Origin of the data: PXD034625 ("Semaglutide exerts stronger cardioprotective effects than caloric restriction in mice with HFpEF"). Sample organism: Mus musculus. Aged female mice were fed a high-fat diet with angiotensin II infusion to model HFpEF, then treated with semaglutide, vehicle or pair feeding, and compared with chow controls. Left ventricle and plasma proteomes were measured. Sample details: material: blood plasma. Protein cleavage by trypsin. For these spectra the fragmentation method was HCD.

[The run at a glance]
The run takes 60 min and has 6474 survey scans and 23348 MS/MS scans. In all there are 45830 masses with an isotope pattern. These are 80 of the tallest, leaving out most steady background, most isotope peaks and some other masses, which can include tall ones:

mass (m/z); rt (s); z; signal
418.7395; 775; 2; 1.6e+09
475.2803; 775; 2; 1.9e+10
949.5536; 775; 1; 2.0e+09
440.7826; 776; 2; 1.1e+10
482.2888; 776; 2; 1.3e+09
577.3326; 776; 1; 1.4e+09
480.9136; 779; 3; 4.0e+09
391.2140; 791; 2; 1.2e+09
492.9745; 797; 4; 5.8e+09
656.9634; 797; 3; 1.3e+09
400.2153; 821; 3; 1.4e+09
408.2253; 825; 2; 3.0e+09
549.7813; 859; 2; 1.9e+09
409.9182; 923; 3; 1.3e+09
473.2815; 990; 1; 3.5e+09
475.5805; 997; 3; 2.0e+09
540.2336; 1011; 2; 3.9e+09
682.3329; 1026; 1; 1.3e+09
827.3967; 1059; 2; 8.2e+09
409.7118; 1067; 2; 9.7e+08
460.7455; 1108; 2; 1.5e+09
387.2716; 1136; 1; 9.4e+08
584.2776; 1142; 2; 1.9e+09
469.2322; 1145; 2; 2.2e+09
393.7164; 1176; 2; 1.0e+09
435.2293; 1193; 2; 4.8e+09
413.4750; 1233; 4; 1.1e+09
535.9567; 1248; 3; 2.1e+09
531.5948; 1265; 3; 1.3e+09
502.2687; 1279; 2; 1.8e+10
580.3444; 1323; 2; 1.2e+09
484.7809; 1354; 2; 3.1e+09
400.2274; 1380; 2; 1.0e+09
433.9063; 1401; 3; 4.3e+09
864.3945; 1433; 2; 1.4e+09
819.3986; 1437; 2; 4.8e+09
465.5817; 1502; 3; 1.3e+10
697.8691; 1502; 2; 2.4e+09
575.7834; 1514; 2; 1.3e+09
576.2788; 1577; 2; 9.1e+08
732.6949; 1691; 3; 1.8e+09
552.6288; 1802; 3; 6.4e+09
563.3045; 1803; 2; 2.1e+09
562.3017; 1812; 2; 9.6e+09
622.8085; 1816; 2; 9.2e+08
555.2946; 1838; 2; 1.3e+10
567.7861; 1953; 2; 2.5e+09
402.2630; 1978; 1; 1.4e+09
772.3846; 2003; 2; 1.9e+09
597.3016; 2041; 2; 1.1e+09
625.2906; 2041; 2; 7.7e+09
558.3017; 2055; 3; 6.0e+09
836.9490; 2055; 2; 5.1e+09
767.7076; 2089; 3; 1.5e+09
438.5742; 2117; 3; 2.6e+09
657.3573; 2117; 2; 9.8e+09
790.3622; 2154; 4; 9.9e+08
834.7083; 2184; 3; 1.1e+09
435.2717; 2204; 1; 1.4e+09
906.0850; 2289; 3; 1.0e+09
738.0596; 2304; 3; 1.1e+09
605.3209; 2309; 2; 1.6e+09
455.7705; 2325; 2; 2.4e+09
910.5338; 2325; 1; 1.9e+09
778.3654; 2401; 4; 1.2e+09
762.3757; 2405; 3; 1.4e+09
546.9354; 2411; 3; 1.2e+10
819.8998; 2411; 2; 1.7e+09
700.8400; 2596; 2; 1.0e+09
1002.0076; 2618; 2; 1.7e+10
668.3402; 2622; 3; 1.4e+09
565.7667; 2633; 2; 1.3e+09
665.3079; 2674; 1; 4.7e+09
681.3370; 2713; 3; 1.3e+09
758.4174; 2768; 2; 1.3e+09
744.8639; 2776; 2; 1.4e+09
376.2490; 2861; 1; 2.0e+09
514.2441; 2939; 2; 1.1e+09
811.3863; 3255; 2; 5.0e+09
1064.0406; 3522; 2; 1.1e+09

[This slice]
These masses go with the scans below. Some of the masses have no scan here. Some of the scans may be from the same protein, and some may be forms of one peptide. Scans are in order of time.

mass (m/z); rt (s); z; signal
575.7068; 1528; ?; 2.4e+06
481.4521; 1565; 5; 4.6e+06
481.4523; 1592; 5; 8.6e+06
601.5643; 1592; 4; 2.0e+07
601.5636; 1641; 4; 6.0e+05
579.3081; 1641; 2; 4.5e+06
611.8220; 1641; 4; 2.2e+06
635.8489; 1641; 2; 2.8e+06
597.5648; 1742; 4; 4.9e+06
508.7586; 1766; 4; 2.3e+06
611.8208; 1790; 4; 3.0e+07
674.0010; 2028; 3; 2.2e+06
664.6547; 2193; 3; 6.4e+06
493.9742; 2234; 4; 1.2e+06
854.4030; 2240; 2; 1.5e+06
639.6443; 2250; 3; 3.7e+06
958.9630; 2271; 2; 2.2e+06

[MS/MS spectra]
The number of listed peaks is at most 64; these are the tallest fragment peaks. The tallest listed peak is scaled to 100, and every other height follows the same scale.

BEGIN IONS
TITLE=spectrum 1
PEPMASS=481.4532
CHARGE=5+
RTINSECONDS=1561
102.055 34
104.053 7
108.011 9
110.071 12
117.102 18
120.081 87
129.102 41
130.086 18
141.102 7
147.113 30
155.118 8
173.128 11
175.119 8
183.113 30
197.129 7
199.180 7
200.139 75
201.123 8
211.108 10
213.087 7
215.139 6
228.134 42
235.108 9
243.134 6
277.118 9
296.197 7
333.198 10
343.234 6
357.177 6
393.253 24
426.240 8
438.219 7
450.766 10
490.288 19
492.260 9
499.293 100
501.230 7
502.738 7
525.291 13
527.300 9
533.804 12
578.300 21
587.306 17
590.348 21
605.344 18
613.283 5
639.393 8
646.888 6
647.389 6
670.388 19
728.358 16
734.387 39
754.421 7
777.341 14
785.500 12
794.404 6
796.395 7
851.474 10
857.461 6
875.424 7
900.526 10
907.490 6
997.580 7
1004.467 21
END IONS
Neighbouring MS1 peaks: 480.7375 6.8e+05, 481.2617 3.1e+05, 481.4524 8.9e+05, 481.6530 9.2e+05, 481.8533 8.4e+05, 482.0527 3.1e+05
Rank 1: unassigned

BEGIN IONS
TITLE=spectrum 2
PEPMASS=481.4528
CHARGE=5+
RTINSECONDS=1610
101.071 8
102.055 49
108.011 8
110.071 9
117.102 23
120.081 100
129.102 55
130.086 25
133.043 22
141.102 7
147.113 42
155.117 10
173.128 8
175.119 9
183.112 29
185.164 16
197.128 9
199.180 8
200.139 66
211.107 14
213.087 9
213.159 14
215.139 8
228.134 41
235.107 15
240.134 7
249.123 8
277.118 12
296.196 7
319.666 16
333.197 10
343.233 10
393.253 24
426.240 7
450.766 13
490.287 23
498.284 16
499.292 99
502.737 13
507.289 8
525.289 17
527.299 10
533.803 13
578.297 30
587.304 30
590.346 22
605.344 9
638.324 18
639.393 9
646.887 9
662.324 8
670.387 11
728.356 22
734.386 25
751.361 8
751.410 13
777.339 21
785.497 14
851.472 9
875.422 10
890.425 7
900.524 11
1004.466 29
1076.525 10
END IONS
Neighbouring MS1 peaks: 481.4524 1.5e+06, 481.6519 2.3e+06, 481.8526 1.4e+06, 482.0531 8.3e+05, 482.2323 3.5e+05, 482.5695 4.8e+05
Rank 1: NLKQEDFELLC(+57.02)P(+15.99)DGTRKPVK
Certainty: 75%
From: Serotransferrin (Tf, Q921I1), if the peptide is right
Interpreted peaks:
* 101.071 = immonium Q
* 102.055 = immonium E
* 120.081 = immonium F
* 129.102 = y1-H2O
* 130.086 = y1-NH3
* 133.043 = immonium C(cam)
* 147.113 = y1
* 197.128 = internal PV
* 200.139 = a2
* 211.107 = b2-NH3
* 228.134 = b2
* 249.123 = internal FE-CO
* 277.118 = internal FE
* 343.233 = y3
* 393.253 = y7++
* 450.766 = y8++
* 498.284 = y9-H2O++
* 502.737 = b8++
* 507.289 = y9++
* 578.297 = y10-H2O++
* 587.304 = y10++
* 728.356 = b6
* 785.497 = y7
* 875.422 = b7
* 900.524 = y8
* 1004.466 = b8

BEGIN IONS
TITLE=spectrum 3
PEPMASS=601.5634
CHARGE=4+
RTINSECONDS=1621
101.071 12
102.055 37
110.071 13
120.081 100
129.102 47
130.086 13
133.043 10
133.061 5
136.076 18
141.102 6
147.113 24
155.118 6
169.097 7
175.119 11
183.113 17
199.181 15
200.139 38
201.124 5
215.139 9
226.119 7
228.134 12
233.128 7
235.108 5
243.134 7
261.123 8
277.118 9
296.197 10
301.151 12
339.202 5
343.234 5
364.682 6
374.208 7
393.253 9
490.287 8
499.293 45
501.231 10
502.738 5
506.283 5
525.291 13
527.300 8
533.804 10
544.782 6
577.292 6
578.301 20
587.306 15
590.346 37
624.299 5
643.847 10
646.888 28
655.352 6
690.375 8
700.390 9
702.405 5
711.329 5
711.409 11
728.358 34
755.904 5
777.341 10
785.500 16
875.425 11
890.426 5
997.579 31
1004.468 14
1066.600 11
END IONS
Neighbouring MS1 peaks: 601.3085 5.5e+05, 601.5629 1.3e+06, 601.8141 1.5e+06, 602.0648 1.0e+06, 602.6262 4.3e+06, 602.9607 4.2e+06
Rank 1: unidentified

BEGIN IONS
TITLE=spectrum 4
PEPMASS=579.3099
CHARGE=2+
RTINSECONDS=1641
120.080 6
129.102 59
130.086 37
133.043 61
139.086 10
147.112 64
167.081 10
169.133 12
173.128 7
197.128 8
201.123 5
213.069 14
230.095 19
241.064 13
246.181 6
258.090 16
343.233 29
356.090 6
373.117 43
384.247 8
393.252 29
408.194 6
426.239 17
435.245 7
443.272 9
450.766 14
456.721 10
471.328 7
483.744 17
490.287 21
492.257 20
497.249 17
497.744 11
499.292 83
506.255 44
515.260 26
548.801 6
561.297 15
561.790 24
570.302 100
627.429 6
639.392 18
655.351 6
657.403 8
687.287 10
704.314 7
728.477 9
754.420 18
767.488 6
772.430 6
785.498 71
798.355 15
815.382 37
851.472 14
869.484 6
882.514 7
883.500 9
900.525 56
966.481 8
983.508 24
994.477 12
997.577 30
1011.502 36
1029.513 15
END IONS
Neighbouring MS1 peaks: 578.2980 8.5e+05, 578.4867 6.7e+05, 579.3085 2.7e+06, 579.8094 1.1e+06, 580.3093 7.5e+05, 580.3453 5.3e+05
Rank 1: C(+57.02)PDGTRKPVK
Certainty: 99%
From: Serotransferrin (Tf, Q921I1)
Interpreted peaks:
* 129.102 = y1-H2O
* 130.086 = y1-NH3
* 133.043 = a1
* 147.112 = y1
* 169.133 = internal PV-CO
* 197.128 = internal PV
* 230.095 = a2
* 246.181 = y2
* 258.090 = b2
* 343.233 = y3
* 373.117 = b3
* 384.247 = y7-H2O++
* 393.252 = y7++
* 408.194 = b7++
* 443.272 = internal GTRK
* 450.766 = y8++
* 456.721 = b8++
* 471.328 = y4
* 490.287 = y9-H2O++
* 497.249 = b9-H2O++
* 497.744 = b9-NH3++
* 499.292 = y9++
* 506.255 = b9++
* 570.302 = precursor-H2O++
* 627.429 = y5
* 655.351 = internal PDGTRK
* 687.287 = b6
* 728.477 = y6
* 767.488 = y7-H2O
* 785.498 = y7
* 798.355 = b7-NH3
* 815.382 = b7
* 882.514 = y8-H2O
* 883.500 = y8-NH3
* 900.525 = y8
* 983.508 = a9
* 994.477 = b9-NH3
* 997.577 = y9
* 1011.502 = b9

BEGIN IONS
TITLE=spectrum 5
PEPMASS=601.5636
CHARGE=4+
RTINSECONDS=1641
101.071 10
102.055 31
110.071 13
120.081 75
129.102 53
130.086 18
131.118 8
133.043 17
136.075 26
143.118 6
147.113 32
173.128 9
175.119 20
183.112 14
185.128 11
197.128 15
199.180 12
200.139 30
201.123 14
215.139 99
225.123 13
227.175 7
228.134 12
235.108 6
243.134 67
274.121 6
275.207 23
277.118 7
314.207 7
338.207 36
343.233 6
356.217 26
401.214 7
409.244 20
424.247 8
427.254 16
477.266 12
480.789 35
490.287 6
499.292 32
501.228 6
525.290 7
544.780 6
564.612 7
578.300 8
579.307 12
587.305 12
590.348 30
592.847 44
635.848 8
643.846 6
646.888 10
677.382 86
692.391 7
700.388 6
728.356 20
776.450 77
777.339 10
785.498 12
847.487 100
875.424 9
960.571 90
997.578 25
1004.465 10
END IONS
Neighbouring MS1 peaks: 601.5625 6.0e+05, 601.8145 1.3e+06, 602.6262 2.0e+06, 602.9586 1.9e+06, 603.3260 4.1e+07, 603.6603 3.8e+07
Rank 1: unassigned

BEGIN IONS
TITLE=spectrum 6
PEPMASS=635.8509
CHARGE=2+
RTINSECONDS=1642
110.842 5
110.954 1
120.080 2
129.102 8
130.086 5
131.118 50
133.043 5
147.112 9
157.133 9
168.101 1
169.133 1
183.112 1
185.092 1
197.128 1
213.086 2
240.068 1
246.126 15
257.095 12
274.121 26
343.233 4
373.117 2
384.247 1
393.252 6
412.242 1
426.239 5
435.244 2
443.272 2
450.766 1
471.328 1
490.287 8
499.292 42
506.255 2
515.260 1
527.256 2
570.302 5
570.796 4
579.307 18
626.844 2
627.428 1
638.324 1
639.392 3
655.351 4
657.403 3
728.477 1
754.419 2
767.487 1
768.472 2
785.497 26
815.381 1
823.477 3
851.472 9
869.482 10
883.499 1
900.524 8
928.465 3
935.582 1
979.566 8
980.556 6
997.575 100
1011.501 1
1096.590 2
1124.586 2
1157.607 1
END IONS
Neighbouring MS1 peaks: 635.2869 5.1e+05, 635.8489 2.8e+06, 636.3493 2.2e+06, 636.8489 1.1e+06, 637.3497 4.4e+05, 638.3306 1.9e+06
Relative to scan 4, this peptide measures about 113.08 Da heavier. The two peak together, so the shorter may have broken off the longer in the ion source. The peaks in common include that scan's y5, y6, y7, y7++, y8, y8++, y9 and y9++. Moved by the same mass: scan 4's b7 to 928.465 (b8 here), b9 to 1124.586 (b10 here).
Rank 1: LC(+57.02)PDGTRKPVK
Certainty: 99%
From: Serotransferrin (Tf, Q921I1)
Interpreted peaks:
* 129.102 = y1-H2O
* 130.086 = y1-NH3
* 133.043 = immonium C(cam)
* 147.112 = y1
* 169.133 = internal PV-CO
* 185.092 = internal PD-CO
* 197.128 = internal PV
* 213.086 = internal PD
* 246.126 = a2
* 274.121 = b2
* 343.233 = y3
* 373.117 = internal C(+57.02)PD
* 384.247 = y7-H2O++
* 393.252 = y7++
* 443.272 = internal GTRK
* 450.766 = y8++
* 471.328 = y4
* 490.287 = y9-H2O++
* 499.292 = y9++
* 527.256 = internal PDGTR
* 570.302 = y10-H2O++
* 570.796 = y10-NH3++
* 579.307 = y10++
* 626.844 = precursor-H2O++
* 627.428 = y5
* 655.351 = internal PDGTRK
* 728.477 = y6
* 767.487 = y7-H2O
* 768.472 = y7-NH3
* 785.497 = y7
* 883.499 = y8-NH3
* 900.524 = y8
* 928.465 = b8
* 979.566 = y9-H2O
* 980.556 = y9-NH3
* 997.575 = y9
* 1096.590 = a10
* 1124.586 = b10
* 1157.607 = y10

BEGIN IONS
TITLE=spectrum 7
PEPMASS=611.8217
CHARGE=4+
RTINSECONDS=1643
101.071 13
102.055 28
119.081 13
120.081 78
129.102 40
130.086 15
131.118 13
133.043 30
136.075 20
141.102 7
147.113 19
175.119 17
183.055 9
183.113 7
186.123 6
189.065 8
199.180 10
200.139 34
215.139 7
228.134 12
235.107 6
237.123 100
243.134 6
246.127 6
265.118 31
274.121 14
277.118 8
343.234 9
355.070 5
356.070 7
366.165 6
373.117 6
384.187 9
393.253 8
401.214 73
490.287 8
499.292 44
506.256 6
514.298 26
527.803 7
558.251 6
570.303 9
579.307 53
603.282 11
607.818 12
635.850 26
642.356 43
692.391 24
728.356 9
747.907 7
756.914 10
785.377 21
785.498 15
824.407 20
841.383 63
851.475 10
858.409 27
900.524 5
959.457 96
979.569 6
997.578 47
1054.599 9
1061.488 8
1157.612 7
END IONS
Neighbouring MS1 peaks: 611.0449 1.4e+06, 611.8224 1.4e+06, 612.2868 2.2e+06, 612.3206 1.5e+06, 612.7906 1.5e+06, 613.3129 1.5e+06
Rank 1: NLK(+57.02)QEDFELLC(+57.02)PDGTRKPVK
Certainty: 35%
Lower-ranked matches: NLKQE(+57.02)DFELLC(+57.02)PDGTRKPVK - 20%; (+57.02)-NLKQEDFELLC(+57.02)PDGTRKPVK - 10%
Too few site-determining ions to place the modification firmly.
From: Serotransferrin (Tf, Q921I1), if the peptide is right
Interpreted peaks (best match):
* 101.071 = immonium Q
* 102.055 = immonium E
* 120.081 = immonium F
* 129.102 = y1-H2O
* 130.086 = y1-NH3
* 133.043 = immonium C(cam)
* 147.113 = y1
* 200.139 = a2
* 228.134 = b2
* 343.234 = y3
* 373.117 = internal C(+57.02)PD
* 384.187 = b6-H2O++
* 393.253 = y7++
* 490.287 = y9-H2O++
* 499.292 = y9++
* 558.251 = internal K(+57.02)QED
* 570.303 = y10-H2O++
* 579.307 = y10++
* 635.850 = y11++
* 692.391 = y12++
* 747.907 = y13-H2O++
* 756.914 = y13++
* 785.377 = b6
* 785.498 = y7
* 900.524 = y8
* 979.569 = y9-H2O
* 997.578 = y9
* 1061.488 = b8
* 1157.612 = y10

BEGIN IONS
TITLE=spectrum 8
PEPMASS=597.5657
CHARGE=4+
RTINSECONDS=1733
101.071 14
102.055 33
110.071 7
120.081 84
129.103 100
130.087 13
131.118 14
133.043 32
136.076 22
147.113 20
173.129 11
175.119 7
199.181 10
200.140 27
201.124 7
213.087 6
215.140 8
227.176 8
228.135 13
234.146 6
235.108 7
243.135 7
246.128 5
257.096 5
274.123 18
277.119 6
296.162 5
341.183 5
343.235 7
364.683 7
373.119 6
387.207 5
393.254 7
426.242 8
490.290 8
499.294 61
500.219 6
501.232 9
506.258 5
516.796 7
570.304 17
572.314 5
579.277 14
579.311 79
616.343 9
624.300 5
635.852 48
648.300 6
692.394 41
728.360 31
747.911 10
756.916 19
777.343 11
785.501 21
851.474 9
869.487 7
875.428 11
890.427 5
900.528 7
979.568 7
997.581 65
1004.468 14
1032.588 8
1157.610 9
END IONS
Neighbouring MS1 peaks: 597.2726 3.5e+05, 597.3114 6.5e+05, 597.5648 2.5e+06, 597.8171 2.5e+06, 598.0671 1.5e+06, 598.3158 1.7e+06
Against scan 6, the neutral mass is about 1116.55 Da heavier. The peaks in common include scan 6's y3, y7, y7++, y8, y9, y9++, y10 and y10++.
Rank 1: NLKQEDFELLC(+57.02)PDGTRKPVK
Certainty: 99%
From: Serotransferrin (Tf, Q921I1)
Interpreted peaks:
* 101.071 = immonium Q
* 102.055 = immonium E
* 120.081 = immonium F
* 129.103 = y1-H2O
* 130.087 = y1-NH3
* 133.043 = immonium C(cam)
* 147.113 = y1
* 199.181 = internal LL-CO
* 200.140 = a2
* 213.087 = internal PD
* 215.140 = internal EL-CO
* 227.176 = internal LL
* 228.135 = b2
* 243.135 = internal EL
* 246.128 = internal LC(+57.02)-CO
* 274.123 = internal LC(+57.02)
* 277.119 = internal FE
* 343.235 = y3
* 364.683 = b6++
* 373.119 = internal C(+57.02)PD
* 387.207 = internal LLC(+57.02)
* 393.254 = y7++
* 490.290 = y9-H2O++
* 499.294 = y9++
* 501.232 = internal KQED
* 570.304 = y10-H2O++
* 579.311 = y10++
* 635.852 = y11++
* 692.394 = y12++
* 728.360 = b6
* 747.911 = y13-H2O++
* 756.916 = y13++
* 785.501 = y7
* 875.428 = b7
* 900.528 = y8
* 979.568 = y9-H2O
* 997.581 = y9
* 1004.468 = b8
* 1157.610 = y10

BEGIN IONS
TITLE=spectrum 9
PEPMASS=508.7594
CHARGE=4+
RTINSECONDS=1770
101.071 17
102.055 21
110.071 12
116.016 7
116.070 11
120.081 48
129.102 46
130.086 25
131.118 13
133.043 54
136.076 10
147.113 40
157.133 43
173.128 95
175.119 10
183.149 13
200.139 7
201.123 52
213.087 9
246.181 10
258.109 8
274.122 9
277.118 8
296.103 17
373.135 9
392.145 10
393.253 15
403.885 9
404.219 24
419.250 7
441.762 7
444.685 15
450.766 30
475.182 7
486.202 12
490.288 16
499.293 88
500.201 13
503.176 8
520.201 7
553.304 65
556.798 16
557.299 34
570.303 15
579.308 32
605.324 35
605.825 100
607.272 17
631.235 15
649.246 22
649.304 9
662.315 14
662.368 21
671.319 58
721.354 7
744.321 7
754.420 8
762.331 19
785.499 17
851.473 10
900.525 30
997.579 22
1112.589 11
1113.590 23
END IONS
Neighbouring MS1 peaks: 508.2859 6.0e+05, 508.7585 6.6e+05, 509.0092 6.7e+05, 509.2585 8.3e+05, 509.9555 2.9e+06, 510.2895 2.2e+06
Compared with scan 8, the neutral mass is about 355.23 Da lighter. The peaks in common include that scan's y1, y7, y7++, y8, y9, y9++ and y10++. Shifted by that mass: scan 8's b6 to 373.135 (b3 here), b7 to 520.201 (b4 here), b8 to 649.246 (b5 here).
Rank 1: QEDFELLC(+57.02)PDGTRKPVK
Certainty: 99%
From: Serotransferrin (Tf, Q921I1)
Interpreted peaks:
* 101.071 = a1
* 102.055 = immonium E
* 120.081 = immonium F
* 129.102 = y1-H2O
* 130.086 = y1-NH3
* 133.043 = immonium C(cam)
* 147.113 = y1
* 246.181 = y2
* 258.109 = b2
* 373.135 = b3
* 392.145 = internal EDF
* 393.253 = y7++
* 441.762 = y8-H2O++
* 450.766 = y8++
* 486.202 = internal LC(+57.02)PD
* 490.288 = y9-H2O++
* 499.293 = y9++
* 503.176 = b4-NH3
* 520.201 = b4
* 570.303 = y10-H2O++
* 579.308 = y10++
* 631.235 = b5-H2O
* 649.246 = b5
* 744.321 = b6-H2O
* 762.331 = b6
* 785.499 = y7
* 900.525 = y8
* 997.579 = y9

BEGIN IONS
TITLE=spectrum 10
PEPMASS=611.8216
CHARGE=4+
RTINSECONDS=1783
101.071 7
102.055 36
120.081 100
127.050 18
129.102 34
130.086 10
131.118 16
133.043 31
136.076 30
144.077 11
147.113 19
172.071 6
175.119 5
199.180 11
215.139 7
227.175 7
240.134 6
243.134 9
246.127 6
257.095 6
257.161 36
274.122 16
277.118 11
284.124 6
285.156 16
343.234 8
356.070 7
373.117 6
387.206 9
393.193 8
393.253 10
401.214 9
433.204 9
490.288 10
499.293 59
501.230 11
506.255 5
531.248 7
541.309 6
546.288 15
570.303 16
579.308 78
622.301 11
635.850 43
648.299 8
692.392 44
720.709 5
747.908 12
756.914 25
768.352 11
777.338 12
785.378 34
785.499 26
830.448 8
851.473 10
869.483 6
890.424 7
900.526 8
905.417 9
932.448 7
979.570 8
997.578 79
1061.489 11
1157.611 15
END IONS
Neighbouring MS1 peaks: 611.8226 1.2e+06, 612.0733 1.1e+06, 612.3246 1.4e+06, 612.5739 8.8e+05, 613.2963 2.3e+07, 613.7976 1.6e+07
Relative to scan 8, the neutral mass is about 57.02 Da heavier. Recurring here: that scan's y8, y9, y9++, y10, y10++, y11++, y12++ and y13++. Shifted by that mass, divided by the ion's charge: that scan's b2 to 285.156, b6 to 785.378, b6++ to 393.193, b7 to 932.448, b8 to 1061.489.
Rank 1: (+57.02)-NLKQEDFELLC(+57.02)PDGTRKPVK
Certainty: 80%
From: Serotransferrin (Tf, Q921I1), if the peptide is right
Interpreted peaks:
* 101.071 = immonium Q
* 102.055 = immonium E
* 120.081 = immonium F
* 129.102 = y1-H2O
* 130.086 = y1-NH3
* 133.043 = immonium C(cam)
* 144.077 = a1
* 147.113 = y1
* 172.071 = b1
* 199.180 = internal LL-CO
* 215.139 = internal EL-CO
* 227.175 = internal LL
* 243.134 = internal EL
* 246.127 = internal LC(+57.02)-CO
* 257.161 = a2
* 274.122 = internal LC(+57.02)
* 277.118 = internal FE
* 285.156 = b2
* 343.234 = y3
* 373.117 = internal C(+57.02)PD
* 387.206 = internal LLC(+57.02)
* 393.193 = b6++
* 393.253 = y7++
* 490.288 = y9-H2O++
* 499.293 = y9++
* 501.230 = internal KQED
* 531.248 = b8++
* 541.309 = b4
* 570.303 = y10-H2O++
* 579.308 = y10++
* 635.850 = y11++
* 692.392 = y12++
* 720.709 = y18+++
* 747.908 = y13-H2O++
* 756.914 = y13++
* 768.352 = b6-NH3
* 785.378 = b6
* 785.499 = y7
* 830.448 = y14++
* 900.526 = y8
* 932.448 = b7
* 979.570 = y9-H2O
* 997.578 = y9
* 1061.489 = b8
* 1157.611 = y10

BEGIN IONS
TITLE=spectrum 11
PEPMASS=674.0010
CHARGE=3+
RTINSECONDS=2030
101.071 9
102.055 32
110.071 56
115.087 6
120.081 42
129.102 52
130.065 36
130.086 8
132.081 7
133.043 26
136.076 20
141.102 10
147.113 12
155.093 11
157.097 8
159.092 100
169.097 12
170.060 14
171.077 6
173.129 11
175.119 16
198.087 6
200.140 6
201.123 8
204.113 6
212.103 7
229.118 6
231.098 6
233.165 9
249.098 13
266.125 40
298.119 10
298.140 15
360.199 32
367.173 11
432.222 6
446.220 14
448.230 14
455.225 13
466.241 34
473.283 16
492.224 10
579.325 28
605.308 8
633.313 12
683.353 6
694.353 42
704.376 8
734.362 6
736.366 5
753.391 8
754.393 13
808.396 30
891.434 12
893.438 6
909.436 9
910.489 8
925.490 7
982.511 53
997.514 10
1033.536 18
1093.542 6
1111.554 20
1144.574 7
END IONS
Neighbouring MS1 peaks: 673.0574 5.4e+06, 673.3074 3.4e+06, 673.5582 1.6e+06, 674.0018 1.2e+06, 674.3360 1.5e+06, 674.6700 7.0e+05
Rank 1: HQTVLDNTEGKNPAE(-18.01)WAK
Certainty: 80%
From: Serotransferrin (Tf, Q921I1), if the peptide is right
Interpreted peaks:
* 101.071 = immonium Q
* 102.055 = immonium E
* 110.071 = immonium H
* 129.102 = y1-H2O
* 130.086 = y1-NH3
* 141.102 = internal PA-CO
* 147.113 = y1
* 159.092 = immonium W
* 169.097 = internal PA
* 200.140 = y2-H2O
* 201.123 = y2-NH3
* 212.103 = internal NP
* 229.118 = internal LD
* 231.098 = internal TE
* 249.098 = b2-NH3
* 266.125 = b2
* 298.119 = internal E(-18.01)W
* 367.173 = b3
* 446.220 = b8-H2O++
* 448.230 = b4-H2O
* 455.225 = b8++
* 466.241 = b4
* 579.325 = b5
* 683.353 = y6
* 694.353 = b6
* 808.396 = b7
* 891.434 = b8-H2O
* 909.436 = b8
* 925.490 = y8
* 982.511 = y9
* 1093.542 = y10-H2O
* 1111.554 = y10

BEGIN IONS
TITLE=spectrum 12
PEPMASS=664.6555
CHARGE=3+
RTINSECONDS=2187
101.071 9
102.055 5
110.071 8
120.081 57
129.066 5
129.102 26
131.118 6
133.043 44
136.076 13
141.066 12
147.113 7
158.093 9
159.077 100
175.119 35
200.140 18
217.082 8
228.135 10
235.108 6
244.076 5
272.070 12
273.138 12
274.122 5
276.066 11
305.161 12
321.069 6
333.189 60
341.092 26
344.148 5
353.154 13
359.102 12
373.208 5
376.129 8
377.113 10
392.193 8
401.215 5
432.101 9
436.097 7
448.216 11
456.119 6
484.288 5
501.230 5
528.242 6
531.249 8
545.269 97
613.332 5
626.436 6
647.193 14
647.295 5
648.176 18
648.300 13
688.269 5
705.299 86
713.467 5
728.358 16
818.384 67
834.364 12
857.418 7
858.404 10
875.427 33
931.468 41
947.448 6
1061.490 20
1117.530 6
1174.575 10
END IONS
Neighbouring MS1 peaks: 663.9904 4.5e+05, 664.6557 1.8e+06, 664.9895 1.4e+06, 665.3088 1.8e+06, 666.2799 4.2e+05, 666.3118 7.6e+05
Compared with scan 8, the neutral mass is about 395.29 Da lighter. Shared peaks include scan 8's b2, b6 and b7.
Rank 1: NLKQEDFE(+57.02)LLC(+57.02)PDGTR
Certainty: 90%
From: Serotransferrin (Tf, Q921I1)
Interpreted peaks:
* 101.071 = immonium Q
* 102.055 = immonium E
* 120.081 = immonium F
* 133.043 = immonium C(cam)
* 141.066 = internal GT-H2O
* 158.093 = y1-NH3
* 159.077 = internal GT
* 175.119 = y1
* 200.140 = a2
* 228.135 = b2
* 273.138 = y5++
* 274.122 = internal LC(+57.02)
* 333.189 = y3
* 344.148 = y6-H2O++
* 353.154 = y6++
* 448.216 = y4
* 484.288 = b4
* 501.230 = internal KQED
* 528.242 = y5-NH3
* 531.249 = b8++
* 545.269 = y5
* 613.332 = b5
* 688.269 = y6-NH3
* 705.299 = y6
* 728.358 = b6
* 818.384 = y7
* 857.418 = b7-H2O
* 858.404 = b7-NH3
* 875.427 = b7
* 931.468 = y8
* 1061.490 = b8
* 1117.530 = y9
* 1174.575 = b9

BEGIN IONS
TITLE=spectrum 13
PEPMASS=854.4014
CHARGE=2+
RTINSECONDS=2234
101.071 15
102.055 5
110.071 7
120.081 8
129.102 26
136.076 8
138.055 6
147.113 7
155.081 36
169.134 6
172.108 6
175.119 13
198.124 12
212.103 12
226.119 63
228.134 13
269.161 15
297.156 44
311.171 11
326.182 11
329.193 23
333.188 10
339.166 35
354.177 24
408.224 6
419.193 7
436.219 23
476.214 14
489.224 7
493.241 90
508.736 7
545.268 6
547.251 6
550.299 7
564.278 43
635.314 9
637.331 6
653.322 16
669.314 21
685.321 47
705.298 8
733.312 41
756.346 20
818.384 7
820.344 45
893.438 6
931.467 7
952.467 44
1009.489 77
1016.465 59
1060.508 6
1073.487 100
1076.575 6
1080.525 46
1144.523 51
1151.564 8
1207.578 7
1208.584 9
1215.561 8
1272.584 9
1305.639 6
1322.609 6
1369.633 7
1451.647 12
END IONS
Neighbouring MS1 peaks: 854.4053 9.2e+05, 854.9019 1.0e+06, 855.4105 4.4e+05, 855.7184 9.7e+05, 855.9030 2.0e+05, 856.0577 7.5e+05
Compared with scan 12, this peptide measures about 284.16 Da lighter. Shared peaks include that scan's y1, y3, y5, y6, y7 and y8.
Rank 1: KQEDFELLC(+57.02)PDGTR
Certainty: 90%
From: Serotransferrin (Tf, Q921I1)
Interpreted peaks:
* 101.071 = immonium Q
* 102.055 = immonium E
* 120.081 = immonium F
* 175.119 = y1
* 333.188 = y3
* 545.268 = y5
* 705.298 = y6
* 818.384 = y7
* 931.467 = y8
* 1060.508 = y9
* 1207.578 = y10
* 1208.584 = y10 isotope
* 1322.609 = y11
* 1451.647 = y12

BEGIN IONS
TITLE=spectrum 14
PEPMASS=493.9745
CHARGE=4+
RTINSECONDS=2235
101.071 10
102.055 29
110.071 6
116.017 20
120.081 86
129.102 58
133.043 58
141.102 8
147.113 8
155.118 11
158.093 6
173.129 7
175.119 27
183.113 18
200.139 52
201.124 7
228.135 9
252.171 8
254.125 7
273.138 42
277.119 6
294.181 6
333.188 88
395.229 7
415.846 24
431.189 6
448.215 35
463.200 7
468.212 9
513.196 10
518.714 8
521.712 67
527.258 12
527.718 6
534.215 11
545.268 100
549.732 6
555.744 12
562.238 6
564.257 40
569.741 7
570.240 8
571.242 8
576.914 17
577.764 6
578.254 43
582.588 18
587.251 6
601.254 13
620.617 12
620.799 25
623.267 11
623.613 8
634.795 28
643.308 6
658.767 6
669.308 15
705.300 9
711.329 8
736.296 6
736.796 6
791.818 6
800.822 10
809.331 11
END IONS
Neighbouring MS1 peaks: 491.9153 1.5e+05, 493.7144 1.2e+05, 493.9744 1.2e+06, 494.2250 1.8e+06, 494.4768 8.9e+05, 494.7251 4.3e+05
Compared with scan 12, this peptide measures about 19.08 Da lighter. The peaks in common include that scan's b2, y1, y3, y4, y5, y5++ and y6. Moved by the same mass, divided by the ion's charge: scan 12's b8++ to 521.712.
Rank 1: NLKQEDFELLC(+57.02)PDGTR with a calcium ion in place of two protons (+37.947 Da); the site is not settled
Certainty: 90%
From: Serotransferrin (Tf, Q921I1)
Interpreted peaks:
* 101.071 = immonium Q
* 102.055 = immonium E
* 120.081 = immonium F
* 133.043 = immonium C(cam)
* 158.093 = y1-NH3
* 175.119 = y1
* 200.139 = a2
* 228.135 = b2
* 273.138 = y5++
* 333.188 = y3
* 431.189 = y4-NH3
* 448.215 = y4
* 513.196 = b8-NH3++
* 521.712 = b8++
* 527.258 = y5-H2O
* 545.268 = y5
* 549.732 = y9++
* 569.741 = b9-NH3++
* 570.240 = b9-NH3++ isotope
* 578.254 = b9++
* 582.588 = y14+++
* 623.267 = y10++
* 634.795 = b10++
* 705.300 = y6
* 711.329 = b6-NH3
* 736.296 = y12-H2O++
* 736.796 = y12-H2O++ isotope
* 800.822 = y13-NH3++
* 809.331 = y13++

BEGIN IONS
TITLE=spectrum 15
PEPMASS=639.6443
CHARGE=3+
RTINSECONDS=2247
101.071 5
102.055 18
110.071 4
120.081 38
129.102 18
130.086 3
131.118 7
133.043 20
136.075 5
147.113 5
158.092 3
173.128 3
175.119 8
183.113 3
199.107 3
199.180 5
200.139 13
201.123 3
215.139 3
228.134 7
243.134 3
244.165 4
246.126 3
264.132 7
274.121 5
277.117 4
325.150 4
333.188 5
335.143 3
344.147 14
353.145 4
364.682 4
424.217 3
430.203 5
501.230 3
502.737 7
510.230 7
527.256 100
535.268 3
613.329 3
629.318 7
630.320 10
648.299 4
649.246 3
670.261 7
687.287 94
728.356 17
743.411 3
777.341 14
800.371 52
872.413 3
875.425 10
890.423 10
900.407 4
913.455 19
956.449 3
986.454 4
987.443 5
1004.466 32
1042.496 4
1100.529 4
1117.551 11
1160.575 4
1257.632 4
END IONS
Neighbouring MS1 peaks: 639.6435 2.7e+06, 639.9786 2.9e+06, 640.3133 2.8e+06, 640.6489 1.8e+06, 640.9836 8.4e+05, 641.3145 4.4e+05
Against scan 12, this peptide measures about 75.03 Da lighter. Shared peaks include scan 12's b2, b5, b6, b7, y1 and y3. Moved by the same mass: that scan's y9 to 1042.496.
Rank 1: NLKQEDFELLC(+57.02)PD(-18.01)GTR
Certainty: 90%
From: Serotransferrin (Tf, Q921I1)
Interpreted peaks:
* 101.071 = immonium Q
* 102.055 = immonium E
* 120.081 = immonium F
* 133.043 = immonium C(cam)
* 158.092 = y1-NH3
* 175.119 = y1
* 200.139 = a2
* 215.139 = internal EL-CO
* 228.134 = b2
* 243.134 = internal EL
* 246.126 = internal LC(+57.02)-CO
* 264.132 = y5++
* 274.121 = internal LC(+57.02)
* 277.117 = internal FE
* 333.188 = y3
* 335.143 = y6-H2O++
* 344.147 = y6++
* 353.145 = internal PD(-18.01)GT
* 364.682 = b6++
* 430.203 = y4
* 501.230 = internal KQED
* 502.737 = b8++
* 510.230 = y5-NH3
* 527.256 = y5
* 613.329 = b5
* 670.261 = y6-NH3
* 687.287 = y6
* 728.356 = b6
* 800.371 = y7
* 875.425 = b7
* 913.455 = y8
* 986.454 = b8-H2O
* 987.443 = b8-NH3
* 1004.466 = b8
* 1042.496 = y9
* 1100.529 = b9-NH3
* 1117.551 = b9

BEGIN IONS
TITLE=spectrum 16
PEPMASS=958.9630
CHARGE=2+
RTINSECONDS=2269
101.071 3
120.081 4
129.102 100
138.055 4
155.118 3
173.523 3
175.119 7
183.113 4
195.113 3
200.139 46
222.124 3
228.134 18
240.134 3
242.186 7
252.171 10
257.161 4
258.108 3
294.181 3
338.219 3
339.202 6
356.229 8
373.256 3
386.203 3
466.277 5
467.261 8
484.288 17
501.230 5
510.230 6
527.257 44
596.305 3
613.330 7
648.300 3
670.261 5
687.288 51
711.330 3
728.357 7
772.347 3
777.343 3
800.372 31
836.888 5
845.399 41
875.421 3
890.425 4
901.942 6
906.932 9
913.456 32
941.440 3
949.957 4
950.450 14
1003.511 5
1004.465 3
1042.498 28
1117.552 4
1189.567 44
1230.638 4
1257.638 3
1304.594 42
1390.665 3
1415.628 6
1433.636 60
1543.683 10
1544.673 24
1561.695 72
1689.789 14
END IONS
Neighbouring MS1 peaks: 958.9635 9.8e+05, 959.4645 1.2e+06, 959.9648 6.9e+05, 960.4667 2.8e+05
The same neutral mass as scan 15, in a different charge state and at about the same time. The peaks in common include scan 15's b8, b9, y1, y5, y6, y7, y8 and y9.
Rank 1: NLKQEDFELLC(+57.02)PD(-18.01)GTR
Certainty: 60%
Lower-ranked matches: NLKQEDFELLC(+57.02)PDGT(-18.01)R - 25%
Too few site-determining ions to place the modification firmly.
From: Serotransferrin (Tf, Q921I1)
Interpreted peaks (best match):
* 101.071 = immonium Q
* 120.081 = immonium F
* 175.119 = y1
* 200.139 = a2
* 228.134 = b2
* 242.186 = internal LK
* 257.161 = internal KQ
* 258.108 = internal QE
* 338.219 = b3-H2O
* 339.202 = b3-NH3
* 356.229 = b3
* 386.203 = internal KQE
* 466.277 = b4-H2O
* 467.261 = b4-NH3
* 484.288 = b4
* 501.230 = internal KQED
* 510.230 = y5-NH3
* 527.257 = y5
* 596.305 = b5-NH3
* 613.330 = b5
* 670.261 = y6-NH3
* 687.288 = y6
* 711.330 = b6-NH3
* 728.357 = b6
* 772.347 = y13-H2O++
* 800.372 = y7
* 836.888 = y14-NH3++
* 845.399 = y14++
* 875.421 = b7
* 901.942 = y15++
* 913.456 = y8
* 949.957 = precursor-H2O++
* 950.450 = precursor-NH3++
* 1004.465 = b8
* 1042.498 = y9
* 1117.552 = b9
* 1189.567 = y10
* 1230.638 = b10
* 1304.594 = y11
* 1390.665 = b11
* 1415.628 = y12-H2O
* 1433.636 = y12
* 1543.683 = y13-H2O
* 1544.673 = y13-NH3
* 1561.695 = y13
* 1689.789 = y14

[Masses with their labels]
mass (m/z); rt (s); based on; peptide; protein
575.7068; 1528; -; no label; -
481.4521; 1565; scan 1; no label; -
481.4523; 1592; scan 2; NLKQEDFELLC(+57.02)P(+15.99)DGTRKPVK (uncertain); Tf, if the peptide is right
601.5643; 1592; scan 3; no label; -
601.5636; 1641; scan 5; no label; -
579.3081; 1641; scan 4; C(+57.02)PDGTRKPVK; Tf
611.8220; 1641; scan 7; NLK(+57.02)QEDFELLC(+57.02)PDGTRKPVK (only a guess); Tf, if the peptide is right
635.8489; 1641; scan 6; LC(+57.02)PDGTRKPVK; Tf
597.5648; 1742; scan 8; NLKQEDFELLC(+57.02)PDGTRKPVK; Tf
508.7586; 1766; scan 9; QEDFELLC(+57.02)PDGTRKPVK; Tf
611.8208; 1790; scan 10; (+57.02)-NLKQEDFELLC(+57.02)PDGTRKPVK (uncertain); Tf, if the peptide is right
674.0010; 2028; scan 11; HQTVLDNTEGKNPAE(-18.01)WAK (uncertain); Tf, if the peptide is right
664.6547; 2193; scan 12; NLKQEDFE(+57.02)LLC(+57.02)PDGTR; Tf
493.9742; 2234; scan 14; NLKQEDFELLC(+57.02)PDGTR, carrying a calcium ion in place of two protons (+37.947 Da) at an undetermined site; Tf
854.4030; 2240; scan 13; KQEDFELLC(+57.02)PDGTR; Tf
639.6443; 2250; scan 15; NLKQEDFELLC(+57.02)PD(-18.01)GTR; Tf
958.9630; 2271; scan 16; NLKQEDFELLC(+57.02)PD(-18.01)GTR (site uncertain); Tf

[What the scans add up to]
- Scans 4, 6, 8, 9, 12, 13, 14, 15 and 16: 6 peptides of Serotransferrin (Tf, Q921I1). These scans cover residues 573-592 of its 697 residues. Scans 2, 7, 10 and 11 may belong here too.